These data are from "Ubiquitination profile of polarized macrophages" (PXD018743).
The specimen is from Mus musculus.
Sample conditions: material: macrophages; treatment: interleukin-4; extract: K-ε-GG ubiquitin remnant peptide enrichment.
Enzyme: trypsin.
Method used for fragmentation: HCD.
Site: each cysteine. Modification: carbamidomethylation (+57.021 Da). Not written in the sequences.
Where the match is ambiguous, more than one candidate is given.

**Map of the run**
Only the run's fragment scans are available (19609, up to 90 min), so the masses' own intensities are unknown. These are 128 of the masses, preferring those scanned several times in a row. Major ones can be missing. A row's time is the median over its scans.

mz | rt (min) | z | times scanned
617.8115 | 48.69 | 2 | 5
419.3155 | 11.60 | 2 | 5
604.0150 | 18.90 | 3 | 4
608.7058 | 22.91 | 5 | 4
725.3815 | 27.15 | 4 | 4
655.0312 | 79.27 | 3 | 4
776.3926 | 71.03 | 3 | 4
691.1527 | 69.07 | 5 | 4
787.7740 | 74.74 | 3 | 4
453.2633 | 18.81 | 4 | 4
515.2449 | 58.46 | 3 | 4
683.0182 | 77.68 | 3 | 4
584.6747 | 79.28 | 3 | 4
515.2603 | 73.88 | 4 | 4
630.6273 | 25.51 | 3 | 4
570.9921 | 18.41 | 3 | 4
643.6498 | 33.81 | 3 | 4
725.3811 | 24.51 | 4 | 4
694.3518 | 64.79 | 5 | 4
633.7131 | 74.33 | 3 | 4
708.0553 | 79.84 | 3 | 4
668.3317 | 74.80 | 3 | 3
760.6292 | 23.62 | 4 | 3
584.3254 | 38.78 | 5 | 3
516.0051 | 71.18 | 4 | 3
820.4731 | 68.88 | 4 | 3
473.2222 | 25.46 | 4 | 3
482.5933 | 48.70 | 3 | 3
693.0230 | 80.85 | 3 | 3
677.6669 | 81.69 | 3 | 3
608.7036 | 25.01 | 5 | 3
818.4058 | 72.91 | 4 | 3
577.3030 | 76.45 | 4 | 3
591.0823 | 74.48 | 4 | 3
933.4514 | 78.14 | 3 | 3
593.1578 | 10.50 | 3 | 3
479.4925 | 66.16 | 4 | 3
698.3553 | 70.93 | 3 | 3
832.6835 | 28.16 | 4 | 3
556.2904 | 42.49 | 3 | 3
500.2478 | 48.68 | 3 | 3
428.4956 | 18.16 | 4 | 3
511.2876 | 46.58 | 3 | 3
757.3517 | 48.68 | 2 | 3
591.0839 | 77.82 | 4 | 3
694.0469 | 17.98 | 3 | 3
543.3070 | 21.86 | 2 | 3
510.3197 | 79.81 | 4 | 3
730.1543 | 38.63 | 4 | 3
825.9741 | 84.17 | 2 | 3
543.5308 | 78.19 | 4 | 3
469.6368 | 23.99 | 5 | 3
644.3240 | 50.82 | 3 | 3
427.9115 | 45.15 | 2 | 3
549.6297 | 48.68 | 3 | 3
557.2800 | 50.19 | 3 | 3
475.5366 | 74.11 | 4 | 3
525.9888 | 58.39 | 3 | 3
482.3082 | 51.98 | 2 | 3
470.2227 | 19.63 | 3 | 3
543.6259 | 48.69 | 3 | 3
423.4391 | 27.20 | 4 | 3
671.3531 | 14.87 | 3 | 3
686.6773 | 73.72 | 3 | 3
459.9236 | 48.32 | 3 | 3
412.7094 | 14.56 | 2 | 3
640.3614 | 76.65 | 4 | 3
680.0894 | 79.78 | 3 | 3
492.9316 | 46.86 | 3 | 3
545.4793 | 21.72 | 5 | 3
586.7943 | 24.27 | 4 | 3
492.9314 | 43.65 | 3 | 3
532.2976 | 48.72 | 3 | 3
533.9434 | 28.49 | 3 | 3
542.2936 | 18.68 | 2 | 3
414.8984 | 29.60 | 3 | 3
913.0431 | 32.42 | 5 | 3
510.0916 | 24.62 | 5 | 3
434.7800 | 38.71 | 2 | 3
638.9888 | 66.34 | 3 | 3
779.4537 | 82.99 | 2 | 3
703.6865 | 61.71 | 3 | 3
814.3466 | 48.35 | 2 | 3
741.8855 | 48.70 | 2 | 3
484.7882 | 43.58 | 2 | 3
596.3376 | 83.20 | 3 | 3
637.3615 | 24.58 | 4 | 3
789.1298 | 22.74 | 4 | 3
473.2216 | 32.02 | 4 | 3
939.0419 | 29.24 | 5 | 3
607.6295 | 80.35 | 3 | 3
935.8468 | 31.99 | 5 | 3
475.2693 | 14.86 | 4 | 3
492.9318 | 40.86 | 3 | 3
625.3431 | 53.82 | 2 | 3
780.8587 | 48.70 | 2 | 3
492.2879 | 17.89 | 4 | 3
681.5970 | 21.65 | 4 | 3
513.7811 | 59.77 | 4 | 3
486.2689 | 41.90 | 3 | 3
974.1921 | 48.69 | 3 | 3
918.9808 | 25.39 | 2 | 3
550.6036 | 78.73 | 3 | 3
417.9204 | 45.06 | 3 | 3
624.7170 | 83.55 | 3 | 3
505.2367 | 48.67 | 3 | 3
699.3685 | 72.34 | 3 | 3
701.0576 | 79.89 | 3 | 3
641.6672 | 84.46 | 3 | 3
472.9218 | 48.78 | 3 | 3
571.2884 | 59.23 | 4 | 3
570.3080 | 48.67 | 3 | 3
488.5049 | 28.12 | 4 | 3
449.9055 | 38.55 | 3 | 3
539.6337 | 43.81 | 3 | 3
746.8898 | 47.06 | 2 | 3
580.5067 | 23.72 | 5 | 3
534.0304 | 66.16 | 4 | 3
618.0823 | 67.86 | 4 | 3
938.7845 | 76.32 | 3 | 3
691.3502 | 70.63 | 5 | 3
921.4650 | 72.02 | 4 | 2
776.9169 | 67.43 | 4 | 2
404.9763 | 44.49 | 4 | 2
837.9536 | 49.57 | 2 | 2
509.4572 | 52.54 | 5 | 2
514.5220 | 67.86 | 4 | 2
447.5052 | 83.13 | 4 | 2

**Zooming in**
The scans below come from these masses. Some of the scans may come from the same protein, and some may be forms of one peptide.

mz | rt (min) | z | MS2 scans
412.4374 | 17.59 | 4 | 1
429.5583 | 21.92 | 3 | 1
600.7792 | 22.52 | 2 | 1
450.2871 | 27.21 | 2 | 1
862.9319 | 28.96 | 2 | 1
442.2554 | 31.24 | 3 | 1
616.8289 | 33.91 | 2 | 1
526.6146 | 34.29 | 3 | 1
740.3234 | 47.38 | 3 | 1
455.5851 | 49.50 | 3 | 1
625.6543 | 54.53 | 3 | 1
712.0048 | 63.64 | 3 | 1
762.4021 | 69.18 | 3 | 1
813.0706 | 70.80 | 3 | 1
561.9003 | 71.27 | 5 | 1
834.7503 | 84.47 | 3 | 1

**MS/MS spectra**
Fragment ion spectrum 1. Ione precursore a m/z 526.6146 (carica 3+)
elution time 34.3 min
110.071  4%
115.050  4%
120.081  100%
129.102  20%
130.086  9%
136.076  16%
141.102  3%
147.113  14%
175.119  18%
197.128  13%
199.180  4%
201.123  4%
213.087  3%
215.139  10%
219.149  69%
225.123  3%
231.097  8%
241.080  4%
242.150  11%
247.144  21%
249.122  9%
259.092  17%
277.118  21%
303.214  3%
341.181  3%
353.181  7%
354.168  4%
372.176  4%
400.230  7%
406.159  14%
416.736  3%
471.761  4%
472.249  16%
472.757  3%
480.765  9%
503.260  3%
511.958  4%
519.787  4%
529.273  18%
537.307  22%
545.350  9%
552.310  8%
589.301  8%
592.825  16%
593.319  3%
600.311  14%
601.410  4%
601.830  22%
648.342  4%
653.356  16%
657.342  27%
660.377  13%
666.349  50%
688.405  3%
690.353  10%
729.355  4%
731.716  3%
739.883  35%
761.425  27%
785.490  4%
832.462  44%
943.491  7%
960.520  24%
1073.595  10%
Proposed peptide: VFEELQATDK[+114.0429]KR (likely); alternatively VFEELQATDKK[+114.0429]R (unlikely)
Peak labels (first sequence):
| m/z | ion |
|---|---|
| 120.081 | imm F |
| 175.119 | y1 |
| 219.149 | a2 |
| 231.097 | internal EE-28 |
| 241.080 | internal EE-18 |
| 242.150 | internal LQ |
| 247.144 | b2 |
| 249.122 | internal FE-28 |
| 259.092 | internal EE |
| 277.118 | internal FE |
| 303.214 | y2 |
| 354.168 | internal EEL-18 |
| 372.176 | internal EEL |
| 406.159 | internal FEE |
| 416.736 | y6^2 |
| 471.761 | y7-18^2 |
| 472.249 | y7-17^2 |
| 480.765 | y7^2 |
| 537.307 | y8^2 |
| 545.350 | y3 |
| 592.825 | y9-18^2 |
| 593.319 | y9-17^2 |
| 601.830 | y9^2 |
| 657.342 | y10-18^2 |
| 660.377 | y4 |
| 666.349 | y10^2 |
| 739.883 | y11^2 |
| 761.425 | y5 |
| 832.462 | y6 |
| 943.491 | y7-17 |
| 960.520 | y7 |

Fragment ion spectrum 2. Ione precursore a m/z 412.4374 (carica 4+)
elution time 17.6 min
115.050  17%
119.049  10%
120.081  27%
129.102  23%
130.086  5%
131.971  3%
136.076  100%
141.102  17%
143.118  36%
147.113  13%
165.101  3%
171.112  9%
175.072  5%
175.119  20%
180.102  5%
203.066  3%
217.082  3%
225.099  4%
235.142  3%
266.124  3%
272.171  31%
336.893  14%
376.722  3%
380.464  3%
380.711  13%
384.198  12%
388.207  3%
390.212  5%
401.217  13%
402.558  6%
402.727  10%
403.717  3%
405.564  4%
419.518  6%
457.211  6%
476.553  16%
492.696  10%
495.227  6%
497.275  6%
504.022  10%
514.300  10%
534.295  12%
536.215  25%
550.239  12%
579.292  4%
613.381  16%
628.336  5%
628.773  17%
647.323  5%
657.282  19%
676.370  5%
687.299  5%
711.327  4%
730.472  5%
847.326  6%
Proposed peptide: YGIK[+114.0429]SHCHCTNR (confident)
Peak labels:
| m/z | ion |
|---|---|
| 136.076 | imm Y |
| 175.119 | y1 |
| 390.212 | y3 |
| 492.696 | y7^2 |
| 495.227 | y11^3 |
| 536.215 | y8^2 |
| 550.239 | y4 |
| 657.282 | y9^2 |
| 687.299 | y5 |
| 847.326 | y6 |

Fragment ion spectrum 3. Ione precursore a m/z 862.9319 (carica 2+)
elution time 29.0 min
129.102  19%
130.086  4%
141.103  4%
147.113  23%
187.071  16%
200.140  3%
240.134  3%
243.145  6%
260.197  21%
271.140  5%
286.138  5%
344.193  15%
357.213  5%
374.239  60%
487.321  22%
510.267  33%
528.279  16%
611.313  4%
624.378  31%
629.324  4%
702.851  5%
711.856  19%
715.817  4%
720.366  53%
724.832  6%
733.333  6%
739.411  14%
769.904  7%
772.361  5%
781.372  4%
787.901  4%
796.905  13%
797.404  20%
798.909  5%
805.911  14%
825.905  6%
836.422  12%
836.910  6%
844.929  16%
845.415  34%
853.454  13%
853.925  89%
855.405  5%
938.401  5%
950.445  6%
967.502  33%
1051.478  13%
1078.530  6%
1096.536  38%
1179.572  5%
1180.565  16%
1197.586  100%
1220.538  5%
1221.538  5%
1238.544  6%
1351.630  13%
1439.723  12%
Proposed peptide: EGVK[+114.0429]TENNDHINLK (confident)
Peak labels:
| m/z | ion |
|---|---|
| 129.102 | y1-18 |
| 130.086 | y1-17 |
| 147.113 | y1 |
| 187.071 | b2 |
| 260.197 | y2 |
| 286.138 | b3 |
| 344.193 | internal K[+114.0429]T |
| 357.213 | y3-17 |
| 374.239 | y3 |
| 487.321 | y4 |
| 510.267 | b4-18 |
| 528.279 | b4 |
| 611.313 | b5-18 |
| 624.378 | y5 |
| 629.324 | b5 |
| 711.856 | y11-17^2 |
| 720.366 | y11^2 |
| 724.832 | b12-17^2 |
| 733.333 | b12^2 |
| 739.411 | y6 |
| 769.904 | y12^2 |
| 781.372 | b13-17^2 |
| 836.422 | y7-17 |
| 853.454 | y7 |
| 853.925 | parent-18^2 |
| 967.502 | y8 |
| 1078.530 | y9-18 |
| 1096.536 | y9 |
| 1179.572 | y10-18 |
| 1180.565 | y10-17 |
| 1197.586 | y10 |
| 1220.538 | b10-18 |
| 1221.538 | b10-18 iso1 |
| 1238.544 | b10 |
| 1351.630 | b11 |
| 1439.723 | y11 |

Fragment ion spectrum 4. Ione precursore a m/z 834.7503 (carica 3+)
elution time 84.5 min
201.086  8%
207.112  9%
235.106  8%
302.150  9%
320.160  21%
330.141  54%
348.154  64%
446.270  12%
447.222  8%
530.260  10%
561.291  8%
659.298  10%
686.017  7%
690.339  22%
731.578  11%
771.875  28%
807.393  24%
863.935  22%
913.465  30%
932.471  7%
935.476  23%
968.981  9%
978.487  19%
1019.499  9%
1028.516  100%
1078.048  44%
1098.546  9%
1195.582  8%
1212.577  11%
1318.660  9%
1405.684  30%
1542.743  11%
Proposed peptide: [+42.0106]-ASFVTEVLAHSGSLEK[+114.0429]EDLGTR (confident)
Peak labels:
| m/z | ion |
|---|---|
| 201.086 | b2 |
| 207.112 | internal SF-28 |
| 235.106 | internal SF |
| 320.160 | a3 |
| 330.141 | b3-18 |
| 348.154 | b3 |
| 446.270 | y4 |
| 447.222 | b4 |
| 530.260 | b5-18 |
| 561.291 | y5 |
| 659.298 | b6-18 |
| 690.339 | y6 |
| 771.875 | y13^2 |
| 807.393 | y14^2 |
| 863.935 | y15^2 |
| 913.465 | y16^2 |
| 932.471 | y7 |
| 968.981 | y17-18^2 |
| 1019.499 | y18-18^2 |
| 1028.516 | y18^2 |
| 1078.048 | y19^2 |
| 1318.660 | y11 |
| 1405.684 | y12 |
| 1542.743 | y13 |

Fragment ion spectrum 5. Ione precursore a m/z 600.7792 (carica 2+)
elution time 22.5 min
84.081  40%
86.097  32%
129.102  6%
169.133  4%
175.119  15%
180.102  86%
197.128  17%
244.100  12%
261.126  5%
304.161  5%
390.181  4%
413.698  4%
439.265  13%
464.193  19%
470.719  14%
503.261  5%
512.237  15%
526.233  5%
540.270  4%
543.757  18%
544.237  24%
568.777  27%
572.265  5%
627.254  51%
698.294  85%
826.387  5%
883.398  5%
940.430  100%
Proposed peptide: LM[+15.9949]K[+114.0429]AYCER (confident)
Peak labels:
| m/z | ion |
|---|---|
| 86.097 | imm L/I |
| 175.119 | y1 |
| 197.128 | b2-64 |
| 261.126 | b2 |
| 304.161 | y2 |
| 390.181 | internal M[+15.9949]K[+114.0429] |
| 439.265 | b3-64 |
| 464.193 | y3 |
| 470.719 | y6^2 |
| 503.261 | b3 |
| 512.237 | y7-64^2 |
| 544.237 | y7^2 |
| 568.777 | parent-64^2 |
| 627.254 | y4 |
| 698.294 | y5 |
| 940.430 | y6 |

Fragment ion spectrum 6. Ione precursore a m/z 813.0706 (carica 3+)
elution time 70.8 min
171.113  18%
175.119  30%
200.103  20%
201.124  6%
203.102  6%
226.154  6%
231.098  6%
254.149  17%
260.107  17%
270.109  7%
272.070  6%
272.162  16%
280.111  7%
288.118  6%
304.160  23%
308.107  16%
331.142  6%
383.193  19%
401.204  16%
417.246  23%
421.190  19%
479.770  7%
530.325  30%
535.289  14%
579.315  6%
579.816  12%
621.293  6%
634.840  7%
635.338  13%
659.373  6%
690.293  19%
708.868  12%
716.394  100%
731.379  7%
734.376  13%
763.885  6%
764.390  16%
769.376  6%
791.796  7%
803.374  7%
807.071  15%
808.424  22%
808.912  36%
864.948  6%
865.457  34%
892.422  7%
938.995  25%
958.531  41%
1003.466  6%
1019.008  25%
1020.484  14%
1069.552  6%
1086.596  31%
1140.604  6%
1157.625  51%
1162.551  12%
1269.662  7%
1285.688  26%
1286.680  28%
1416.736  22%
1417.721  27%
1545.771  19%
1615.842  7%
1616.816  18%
Proposed peptide: LGTECFLAQMQAQK[+114.0429]GELLER as its M+1 isotope (probable); alternatively LGTECFLAQMQ[+0.9840]AQK[+114.0429]GELLER (unlikely)
Peak labels (first sequence):
| m/z | ion |
|---|---|
| 171.113 | b2 |
| 175.119 | y1 |
| 200.103 | internal AQ |
| 203.102 | internal TE-28 |
| 231.098 | internal TE |
| 254.149 | b3-18 |
| 260.107 | internal QM |
| 270.109 | internal GTE-18 |
| 272.162 | b3 |
| 280.111 | internal CF-28 |
| 288.118 | internal GTE |
| 304.160 | y2 |
| 308.107 | internal CF |
| 331.142 | internal AQM |
| 383.193 | b4-18 |
| 401.204 | b4 |
| 417.246 | y3 |
| 421.190 | internal CFL |
| 479.770 | y7^2 |
| 530.325 | y4 |
| 535.289 | y8-17^2 |
| 579.315 | y9^2 |
| 579.816 | y9^2 iso1 |
| 634.840 | y10-17^2 |
| 635.338 | y10-17^2 iso1 |
| 659.373 | y5 |
| 690.293 | b6-18 |
| 708.868 | y11^2 |
| 716.394 | y6 |
| 763.885 | y12-18^2 |
| 764.390 | y12-17^2 |
| 803.374 | b7-18 |
| 807.071 | parent-17^3 |
| 808.424 | y13^2 |
| 864.948 | y14^2 |
| 865.457 | y14^2 iso1 |
| 892.422 | b8 |
| 958.531 | y7 |
| 1003.466 | b9-17 |
| 1020.484 | b9 |
| 1069.552 | y8-17 |
| 1086.596 | y8 |
| 1140.604 | y9-17 |
| 1157.625 | y9 |
| 1285.688 | y10 |
| 1416.736 | y11 |
| 1615.842 | y13 |

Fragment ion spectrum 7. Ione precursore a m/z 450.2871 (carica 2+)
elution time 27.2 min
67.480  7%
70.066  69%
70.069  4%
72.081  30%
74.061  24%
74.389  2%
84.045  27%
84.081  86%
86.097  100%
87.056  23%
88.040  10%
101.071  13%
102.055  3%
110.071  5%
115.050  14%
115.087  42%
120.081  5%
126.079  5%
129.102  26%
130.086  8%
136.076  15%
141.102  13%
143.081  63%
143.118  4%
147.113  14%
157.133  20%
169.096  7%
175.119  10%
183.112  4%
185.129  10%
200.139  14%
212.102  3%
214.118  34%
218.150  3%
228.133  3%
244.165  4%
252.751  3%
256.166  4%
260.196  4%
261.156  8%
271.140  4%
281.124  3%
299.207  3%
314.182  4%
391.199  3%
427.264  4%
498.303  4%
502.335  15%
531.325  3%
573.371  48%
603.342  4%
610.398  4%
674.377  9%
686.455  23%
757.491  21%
Proposed peptide: AAALAK[+114.0429]IK (confident)
Peak labels:
| m/z | ion |
|---|---|
| 84.081 | imm K-17 |
| 86.097 | imm L/I |
| 115.087 | a2 |
| 129.102 | y1-18 |
| 130.086 | y1-17 |
| 143.081 | b2 |
| 147.113 | y1 |
| 157.133 | internal AL-28 |
| 185.129 | internal AL |
| 214.118 | b3 |
| 256.166 | internal AAL |
| 260.196 | y2 |
| 314.182 | internal AK[+114.0429] |
| 427.264 | internal LAK[+114.0429] |
| 498.303 | internal ALAK[+114.0429] |
| 502.335 | y3 |
| 573.371 | y4 |
| 686.455 | y5 |
| 757.491 | y6 |

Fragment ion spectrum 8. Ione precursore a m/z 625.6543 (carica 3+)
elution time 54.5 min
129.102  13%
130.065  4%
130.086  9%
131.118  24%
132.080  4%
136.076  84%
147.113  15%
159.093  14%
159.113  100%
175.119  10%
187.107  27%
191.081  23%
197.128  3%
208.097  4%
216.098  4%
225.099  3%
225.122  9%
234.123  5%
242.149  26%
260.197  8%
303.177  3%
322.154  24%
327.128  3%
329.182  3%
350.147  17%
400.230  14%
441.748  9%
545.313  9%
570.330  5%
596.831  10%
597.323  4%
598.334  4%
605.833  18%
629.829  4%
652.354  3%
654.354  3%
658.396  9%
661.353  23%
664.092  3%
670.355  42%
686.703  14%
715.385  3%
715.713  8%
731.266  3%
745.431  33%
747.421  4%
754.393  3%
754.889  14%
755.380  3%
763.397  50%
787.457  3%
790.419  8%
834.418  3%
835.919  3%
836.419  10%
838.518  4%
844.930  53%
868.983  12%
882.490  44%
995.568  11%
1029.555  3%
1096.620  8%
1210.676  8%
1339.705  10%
Proposed peptide: SVYWENTLHSLK[+114.0429]QR (confident)
Peak labels:
| m/z | ion |
|---|---|
| 136.076 | imm Y |
| 159.093 | imm W |
| 159.113 | a2 |
| 175.119 | y1 |
| 187.107 | b2 |
| 216.098 | internal NT |
| 225.099 | internal HS |
| 303.177 | y2 |
| 322.154 | internal YW-28 |
| 329.182 | internal NTL |
| 350.147 | internal YW |
| 441.748 | y6^2 |
| 545.313 | y3 |
| 596.831 | y9-18^2 |
| 597.323 | y9-17^2 |
| 605.833 | y9^2 |
| 658.396 | y4 |
| 661.353 | y10-18^2 |
| 670.355 | y10^2 |
| 745.431 | y5 |
| 754.393 | y11-18^2 |
| 754.889 | y11-17^2 |
| 763.397 | y11^2 |
| 835.919 | y12-18^2 |
| 836.419 | y12-17^2 |
| 844.930 | y12^2 |
| 882.490 | y6 |
| 995.568 | y7 |
| 1096.620 | y8 |
| 1210.676 | y9 |
| 1339.705 | y10 |

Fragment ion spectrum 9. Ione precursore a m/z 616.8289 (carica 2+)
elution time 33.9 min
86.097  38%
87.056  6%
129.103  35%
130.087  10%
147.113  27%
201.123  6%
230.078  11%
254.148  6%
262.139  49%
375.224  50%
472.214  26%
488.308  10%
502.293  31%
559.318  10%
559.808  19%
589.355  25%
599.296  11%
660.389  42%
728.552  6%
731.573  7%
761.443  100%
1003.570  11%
Proposed peptide: DNK[+114.0429]TATILDK (confident)
Peak labels:
| m/z | ion |
|---|---|
| 86.097 | imm L/I |
| 87.056 | imm N |
| 129.103 | y1-18 |
| 130.087 | y1-17 |
| 147.113 | y1 |
| 230.078 | b2 |
| 262.139 | y2 |
| 375.224 | y3 |
| 472.214 | b3 |
| 488.308 | y4 |
| 502.293 | y8^2 |
| 559.318 | y9^2 |
| 589.355 | y5 |
| 660.389 | y6 |
| 761.443 | y7 |
| 1003.570 | y8 |

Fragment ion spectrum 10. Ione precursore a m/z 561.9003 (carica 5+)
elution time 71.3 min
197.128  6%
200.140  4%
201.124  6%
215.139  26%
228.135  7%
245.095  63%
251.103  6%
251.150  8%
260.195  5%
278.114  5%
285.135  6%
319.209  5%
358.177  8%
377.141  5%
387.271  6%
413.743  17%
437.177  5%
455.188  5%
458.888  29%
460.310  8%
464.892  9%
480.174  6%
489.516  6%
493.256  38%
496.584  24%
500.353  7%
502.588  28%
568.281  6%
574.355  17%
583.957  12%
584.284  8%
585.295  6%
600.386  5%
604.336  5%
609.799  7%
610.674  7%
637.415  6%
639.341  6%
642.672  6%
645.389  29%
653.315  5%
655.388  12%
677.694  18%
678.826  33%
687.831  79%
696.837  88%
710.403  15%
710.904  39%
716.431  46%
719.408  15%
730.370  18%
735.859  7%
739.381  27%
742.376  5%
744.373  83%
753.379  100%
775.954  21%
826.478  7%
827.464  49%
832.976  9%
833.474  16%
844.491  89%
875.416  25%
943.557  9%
Proposed peptide: not identified

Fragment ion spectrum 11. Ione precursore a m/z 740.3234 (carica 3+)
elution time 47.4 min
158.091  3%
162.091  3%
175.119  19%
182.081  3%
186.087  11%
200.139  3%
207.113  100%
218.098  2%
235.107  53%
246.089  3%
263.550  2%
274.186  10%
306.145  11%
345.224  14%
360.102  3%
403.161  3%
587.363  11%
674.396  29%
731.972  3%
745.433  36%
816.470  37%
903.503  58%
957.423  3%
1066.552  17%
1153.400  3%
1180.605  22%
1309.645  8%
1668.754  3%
Proposed peptide: SFANMDDEENYSAASK[+114.0429]AVR (confident)
Peak labels:
| m/z | ion |
|---|---|
| 158.091 | y1-17 |
| 175.119 | y1 |
| 186.087 | internal AN |
| 207.113 | a2 |
| 218.098 | internal NM-28 |
| 235.107 | b2 |
| 246.089 | internal NM |
| 274.186 | y2 |
| 306.145 | b3 |
| 345.224 | y3 |
| 360.102 | internal DDE |
| 403.161 | b4-17 |
| 587.363 | y4 |
| 674.396 | y5 |
| 745.433 | y6 |
| 816.470 | y7 |
| 903.503 | y8 |
| 957.423 | y16^2 |
| 1066.552 | y9 |
| 1153.400 | b10 |
| 1180.605 | y10 |
| 1309.645 | y11 |
| 1668.754 | y14 |

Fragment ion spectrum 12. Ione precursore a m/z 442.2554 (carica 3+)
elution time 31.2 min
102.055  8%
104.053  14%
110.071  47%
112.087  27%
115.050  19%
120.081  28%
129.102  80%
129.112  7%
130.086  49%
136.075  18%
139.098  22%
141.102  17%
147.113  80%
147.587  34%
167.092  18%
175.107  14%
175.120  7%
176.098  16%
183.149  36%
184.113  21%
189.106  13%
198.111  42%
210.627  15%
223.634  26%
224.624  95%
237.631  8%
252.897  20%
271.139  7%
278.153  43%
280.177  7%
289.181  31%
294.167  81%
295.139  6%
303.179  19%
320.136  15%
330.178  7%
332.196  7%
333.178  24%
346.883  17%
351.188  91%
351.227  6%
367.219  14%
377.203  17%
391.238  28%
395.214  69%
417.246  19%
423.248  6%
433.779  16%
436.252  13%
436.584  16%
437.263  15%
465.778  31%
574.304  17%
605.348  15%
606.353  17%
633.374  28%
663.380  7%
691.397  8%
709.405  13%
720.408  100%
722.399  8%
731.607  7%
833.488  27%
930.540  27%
Proposed peptide: RHTPLSK[+114.0429]LMK (confident)
Peak labels:
| m/z | ion |
|---|---|
| 104.053 | imm M |
| 110.071 | imm H |
| 112.087 | imm R-17 |
| 129.102 | y1-18 |
| 129.112 | a1 |
| 130.086 | y1-17 |
| 147.113 | y1 |
| 147.587 | b2^2 |
| 189.106 | b3-18^2 |
| 198.111 | b3^2 |
| 237.631 | b4-18^2 |
| 278.153 | y2 |
| 294.167 | b2 |
| 303.179 | b5^2 |
| 330.178 | internal SK[+114.0429] |
| 367.219 | a3 |
| 377.203 | b3-18 |
| 391.238 | y3 |
| 395.214 | b3 |
| 417.246 | y6^2 |
| 436.252 | parent-18^3 |
| 436.584 | parent-17^3 |
| 465.778 | y7^2 |
| 574.304 | internal SK[+114.0429]LM |
| 605.348 | b5 |
| 633.374 | y4 |
| 720.408 | y5 |
| 833.488 | y6 |
| 930.540 | y7 |

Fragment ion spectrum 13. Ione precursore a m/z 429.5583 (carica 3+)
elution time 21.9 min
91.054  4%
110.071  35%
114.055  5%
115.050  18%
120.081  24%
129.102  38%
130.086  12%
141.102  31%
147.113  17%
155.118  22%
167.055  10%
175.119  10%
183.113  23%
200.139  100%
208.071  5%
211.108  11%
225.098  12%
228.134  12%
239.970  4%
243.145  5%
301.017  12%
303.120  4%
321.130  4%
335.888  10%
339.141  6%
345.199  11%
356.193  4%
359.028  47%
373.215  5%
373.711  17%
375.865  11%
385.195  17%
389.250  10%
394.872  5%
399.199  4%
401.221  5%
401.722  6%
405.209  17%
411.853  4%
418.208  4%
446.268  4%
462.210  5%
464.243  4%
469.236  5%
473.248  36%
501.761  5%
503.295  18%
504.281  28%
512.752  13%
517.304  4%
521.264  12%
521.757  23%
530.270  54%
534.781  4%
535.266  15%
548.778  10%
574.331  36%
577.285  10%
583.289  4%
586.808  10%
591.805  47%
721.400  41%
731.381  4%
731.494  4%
Proposed peptide: NINSHFANK[+114.0429]K (confident)
Peak labels:
| m/z | ion |
|---|---|
| 110.071 | imm H |
| 120.081 | imm F |
| 129.102 | y1-18 |
| 130.086 | y1-17 |
| 147.113 | y1 |
| 200.139 | a2 |
| 211.108 | b2-17 |
| 225.098 | internal SH |
| 228.134 | b2 |
| 321.130 | internal NSH-18 |
| 339.141 | internal NSH |
| 389.250 | y2 |
| 464.243 | y7-18^2 |
| 473.248 | y7^2 |
| 503.295 | y3 |
| 521.264 | y8-18^2 |
| 521.757 | y8-17^2 |
| 530.270 | y8^2 |
| 574.331 | y4 |
| 586.808 | y9^2 |
| 721.400 | y5 |

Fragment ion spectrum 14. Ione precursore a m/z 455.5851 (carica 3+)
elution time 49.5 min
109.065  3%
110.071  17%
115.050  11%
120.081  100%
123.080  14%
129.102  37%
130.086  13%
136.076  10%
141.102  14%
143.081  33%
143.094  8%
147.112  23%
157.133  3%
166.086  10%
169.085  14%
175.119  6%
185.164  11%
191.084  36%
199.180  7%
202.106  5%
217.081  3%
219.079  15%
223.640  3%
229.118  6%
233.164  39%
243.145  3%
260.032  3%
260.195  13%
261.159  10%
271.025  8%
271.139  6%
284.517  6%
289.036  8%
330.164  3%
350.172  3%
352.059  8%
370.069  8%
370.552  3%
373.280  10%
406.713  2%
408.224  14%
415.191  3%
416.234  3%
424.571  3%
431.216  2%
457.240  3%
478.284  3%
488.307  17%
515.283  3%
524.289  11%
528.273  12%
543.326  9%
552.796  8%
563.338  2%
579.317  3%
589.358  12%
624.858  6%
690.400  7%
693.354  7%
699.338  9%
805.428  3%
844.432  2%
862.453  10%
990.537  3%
Proposed peptide: FLK[+114.0429]GDTTDLLK (confident)
Peak labels:
| m/z | ion |
|---|---|
| 120.081 | imm F |
| 129.102 | y1-18 |
| 130.086 | y1-17 |
| 147.112 | y1 |
| 233.164 | a2 |
| 260.195 | y2 |
| 261.159 | b2 |
| 330.164 | internal TDL |
| 373.280 | y3 |
| 415.191 | internal K[+114.0429]GD |
| 431.216 | internal TTDL |
| 488.307 | y4 |
| 528.273 | internal LK[+114.0429]GD |
| 552.796 | y9^2 |
| 589.358 | y5 |
| 690.400 | y6 |
| 805.428 | y7 |
| 844.432 | y8-18 |
| 862.453 | y8 |

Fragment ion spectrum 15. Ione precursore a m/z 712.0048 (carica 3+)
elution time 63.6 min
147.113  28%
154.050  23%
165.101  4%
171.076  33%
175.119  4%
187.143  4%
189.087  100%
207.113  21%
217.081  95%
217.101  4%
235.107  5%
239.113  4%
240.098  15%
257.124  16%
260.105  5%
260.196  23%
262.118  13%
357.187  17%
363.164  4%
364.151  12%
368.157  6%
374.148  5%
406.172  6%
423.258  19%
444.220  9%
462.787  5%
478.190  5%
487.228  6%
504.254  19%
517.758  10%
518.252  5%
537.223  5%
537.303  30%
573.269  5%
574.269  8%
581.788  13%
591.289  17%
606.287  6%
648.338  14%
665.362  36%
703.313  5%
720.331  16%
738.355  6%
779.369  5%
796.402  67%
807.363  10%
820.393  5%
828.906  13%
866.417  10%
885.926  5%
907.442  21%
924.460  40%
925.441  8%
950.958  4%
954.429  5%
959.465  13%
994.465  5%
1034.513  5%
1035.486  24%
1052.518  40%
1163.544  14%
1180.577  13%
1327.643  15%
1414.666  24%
Proposed peptide: SEFNK[+114.0429]SFQQQMQNYLK (confident)
Peak labels:
| m/z | ion |
|---|---|
| 147.113 | y1 |
| 189.087 | a2 |
| 207.113 | internal SF-28 |
| 217.081 | b2 |
| 235.107 | internal SF |
| 257.124 | internal QQ |
| 260.105 | internal QM |
| 260.196 | y2 |
| 262.118 | internal FN |
| 357.187 | internal NK[+114.0429] |
| 363.164 | internal SFQ |
| 364.151 | b3 |
| 374.148 | internal MQN |
| 406.172 | internal QNY |
| 423.258 | y3 |
| 444.220 | internal NK[+114.0429]S |
| 478.190 | b4 |
| 504.254 | internal FNK[+114.0429] |
| 518.252 | y8-17^2 |
| 537.303 | y4 |
| 591.289 | internal FNK[+114.0429]S |
| 648.338 | y5-17 |
| 665.362 | y5 |
| 720.331 | b5 |
| 779.369 | y6-17 |
| 796.402 | y6 |
| 807.363 | b6 |
| 820.393 | y12-17^2 |
| 828.906 | y12^2 |
| 885.926 | y13^2 |
| 924.460 | y7 |
| 950.958 | y14-17^2 |
| 954.429 | b7 |
| 959.465 | y14^2 |
| 1035.486 | y8-17 |
| 1052.518 | y8 |
| 1163.544 | y9-17 |
| 1180.577 | y9 |
| 1327.643 | y10 |
| 1414.666 | y11 |

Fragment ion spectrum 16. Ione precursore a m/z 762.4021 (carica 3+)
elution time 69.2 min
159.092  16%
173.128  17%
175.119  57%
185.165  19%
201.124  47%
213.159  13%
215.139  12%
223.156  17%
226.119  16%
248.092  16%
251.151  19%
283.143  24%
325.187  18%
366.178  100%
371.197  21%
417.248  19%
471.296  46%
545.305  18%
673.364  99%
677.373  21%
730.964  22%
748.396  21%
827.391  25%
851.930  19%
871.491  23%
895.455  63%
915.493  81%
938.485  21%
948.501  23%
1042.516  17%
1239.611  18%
Proposed peptide: DLHISTVEFTNLK[+114.0429]QQLER (probable)
Peak labels:
| m/z | ion |
|---|---|
| 175.119 | y1 |
| 201.124 | a2 |
| 223.156 | internal LH-28 |
| 251.151 | internal LH |
| 366.178 | b3 |
| 417.248 | y3 |
| 545.305 | y4 |
| 673.364 | y5 |
| 748.396 | b7-18 |
| 851.930 | y13-17^2 |
| 895.455 | b8 |
| 915.493 | y6 |
| 1042.516 | b9 |
| 1239.611 | b11-18 |

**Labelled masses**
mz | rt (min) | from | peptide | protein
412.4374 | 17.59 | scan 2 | YGIK[+114.0429]SHCHCTNR | Jmjd1c
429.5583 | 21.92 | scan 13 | NINSHFANK[+114.0429]K | Zw10
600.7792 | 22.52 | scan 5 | LM[+15.9949]K[+114.0429]AYCER | Sumo2 (or a close relative)
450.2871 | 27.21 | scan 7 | AAALAK[+114.0429]IK | Zw10
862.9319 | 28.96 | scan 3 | EGVK[+114.0429]TENNDHINLK | Sumo2
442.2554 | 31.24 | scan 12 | RHTPLSK[+114.0429]LMK | Sumo2 (or a close relative)
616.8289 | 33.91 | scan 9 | DNK[+114.0429]TATILDK | Cd63
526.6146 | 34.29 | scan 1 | VFEELQATDK[+114.0429]KR (site uncertain) | Nup107
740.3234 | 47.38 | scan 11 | SFANMDDEENYSAASK[+114.0429]AVR | Zw10
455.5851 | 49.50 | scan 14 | FLK[+114.0429]GDTTDLLK | Zw10
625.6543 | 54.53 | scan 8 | SVYWENTLHSLK[+114.0429]QR | Nup107
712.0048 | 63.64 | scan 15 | SEFNK[+114.0429]SFQQQMQNYLK | Cd63
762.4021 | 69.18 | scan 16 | DLHISTVEFTNLK[+114.0429]QQLER | Zw10
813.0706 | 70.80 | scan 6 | LGTECFLAQMQAQK[+114.0429]GELLER as its M+1 isotope | Zw10
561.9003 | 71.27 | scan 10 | unassigned | -
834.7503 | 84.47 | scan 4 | [+42.0106]-ASFVTEVLAHSGSLEK[+114.0429]EDLGTR | Zw10

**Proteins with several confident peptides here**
- Scans 1 and 8: 2 peptides of Nuclear pore complex protein Nup107 (Nup107, Q8BH74). These scans cover residues 295-308 and 493-504 of its 926 residues.
- Scans 3, 5 and 12: 3 peptides of Small ubiquitin-related modifier 2 (Sumo2, P61957). These scans cover residues 8-21 and 36-50 of its 95 residues. 2 of the peptides could also come from a close relative.
- Scans 4, 6, 7, 11, 13, 14 and 16: 7 peptides of Centromere/kinetochore protein zw10 homolog (Zw10, O54692). These scans cover residues 2-23, 84-101, 380-390, 394-403, 584-603, 609-627 and 772-779 of its 779 residues.
- Scans 9 and 15: 2 peptides of CD63 antigen (Cd63, P41731). These scans cover residues 113-138 of its 238 residues.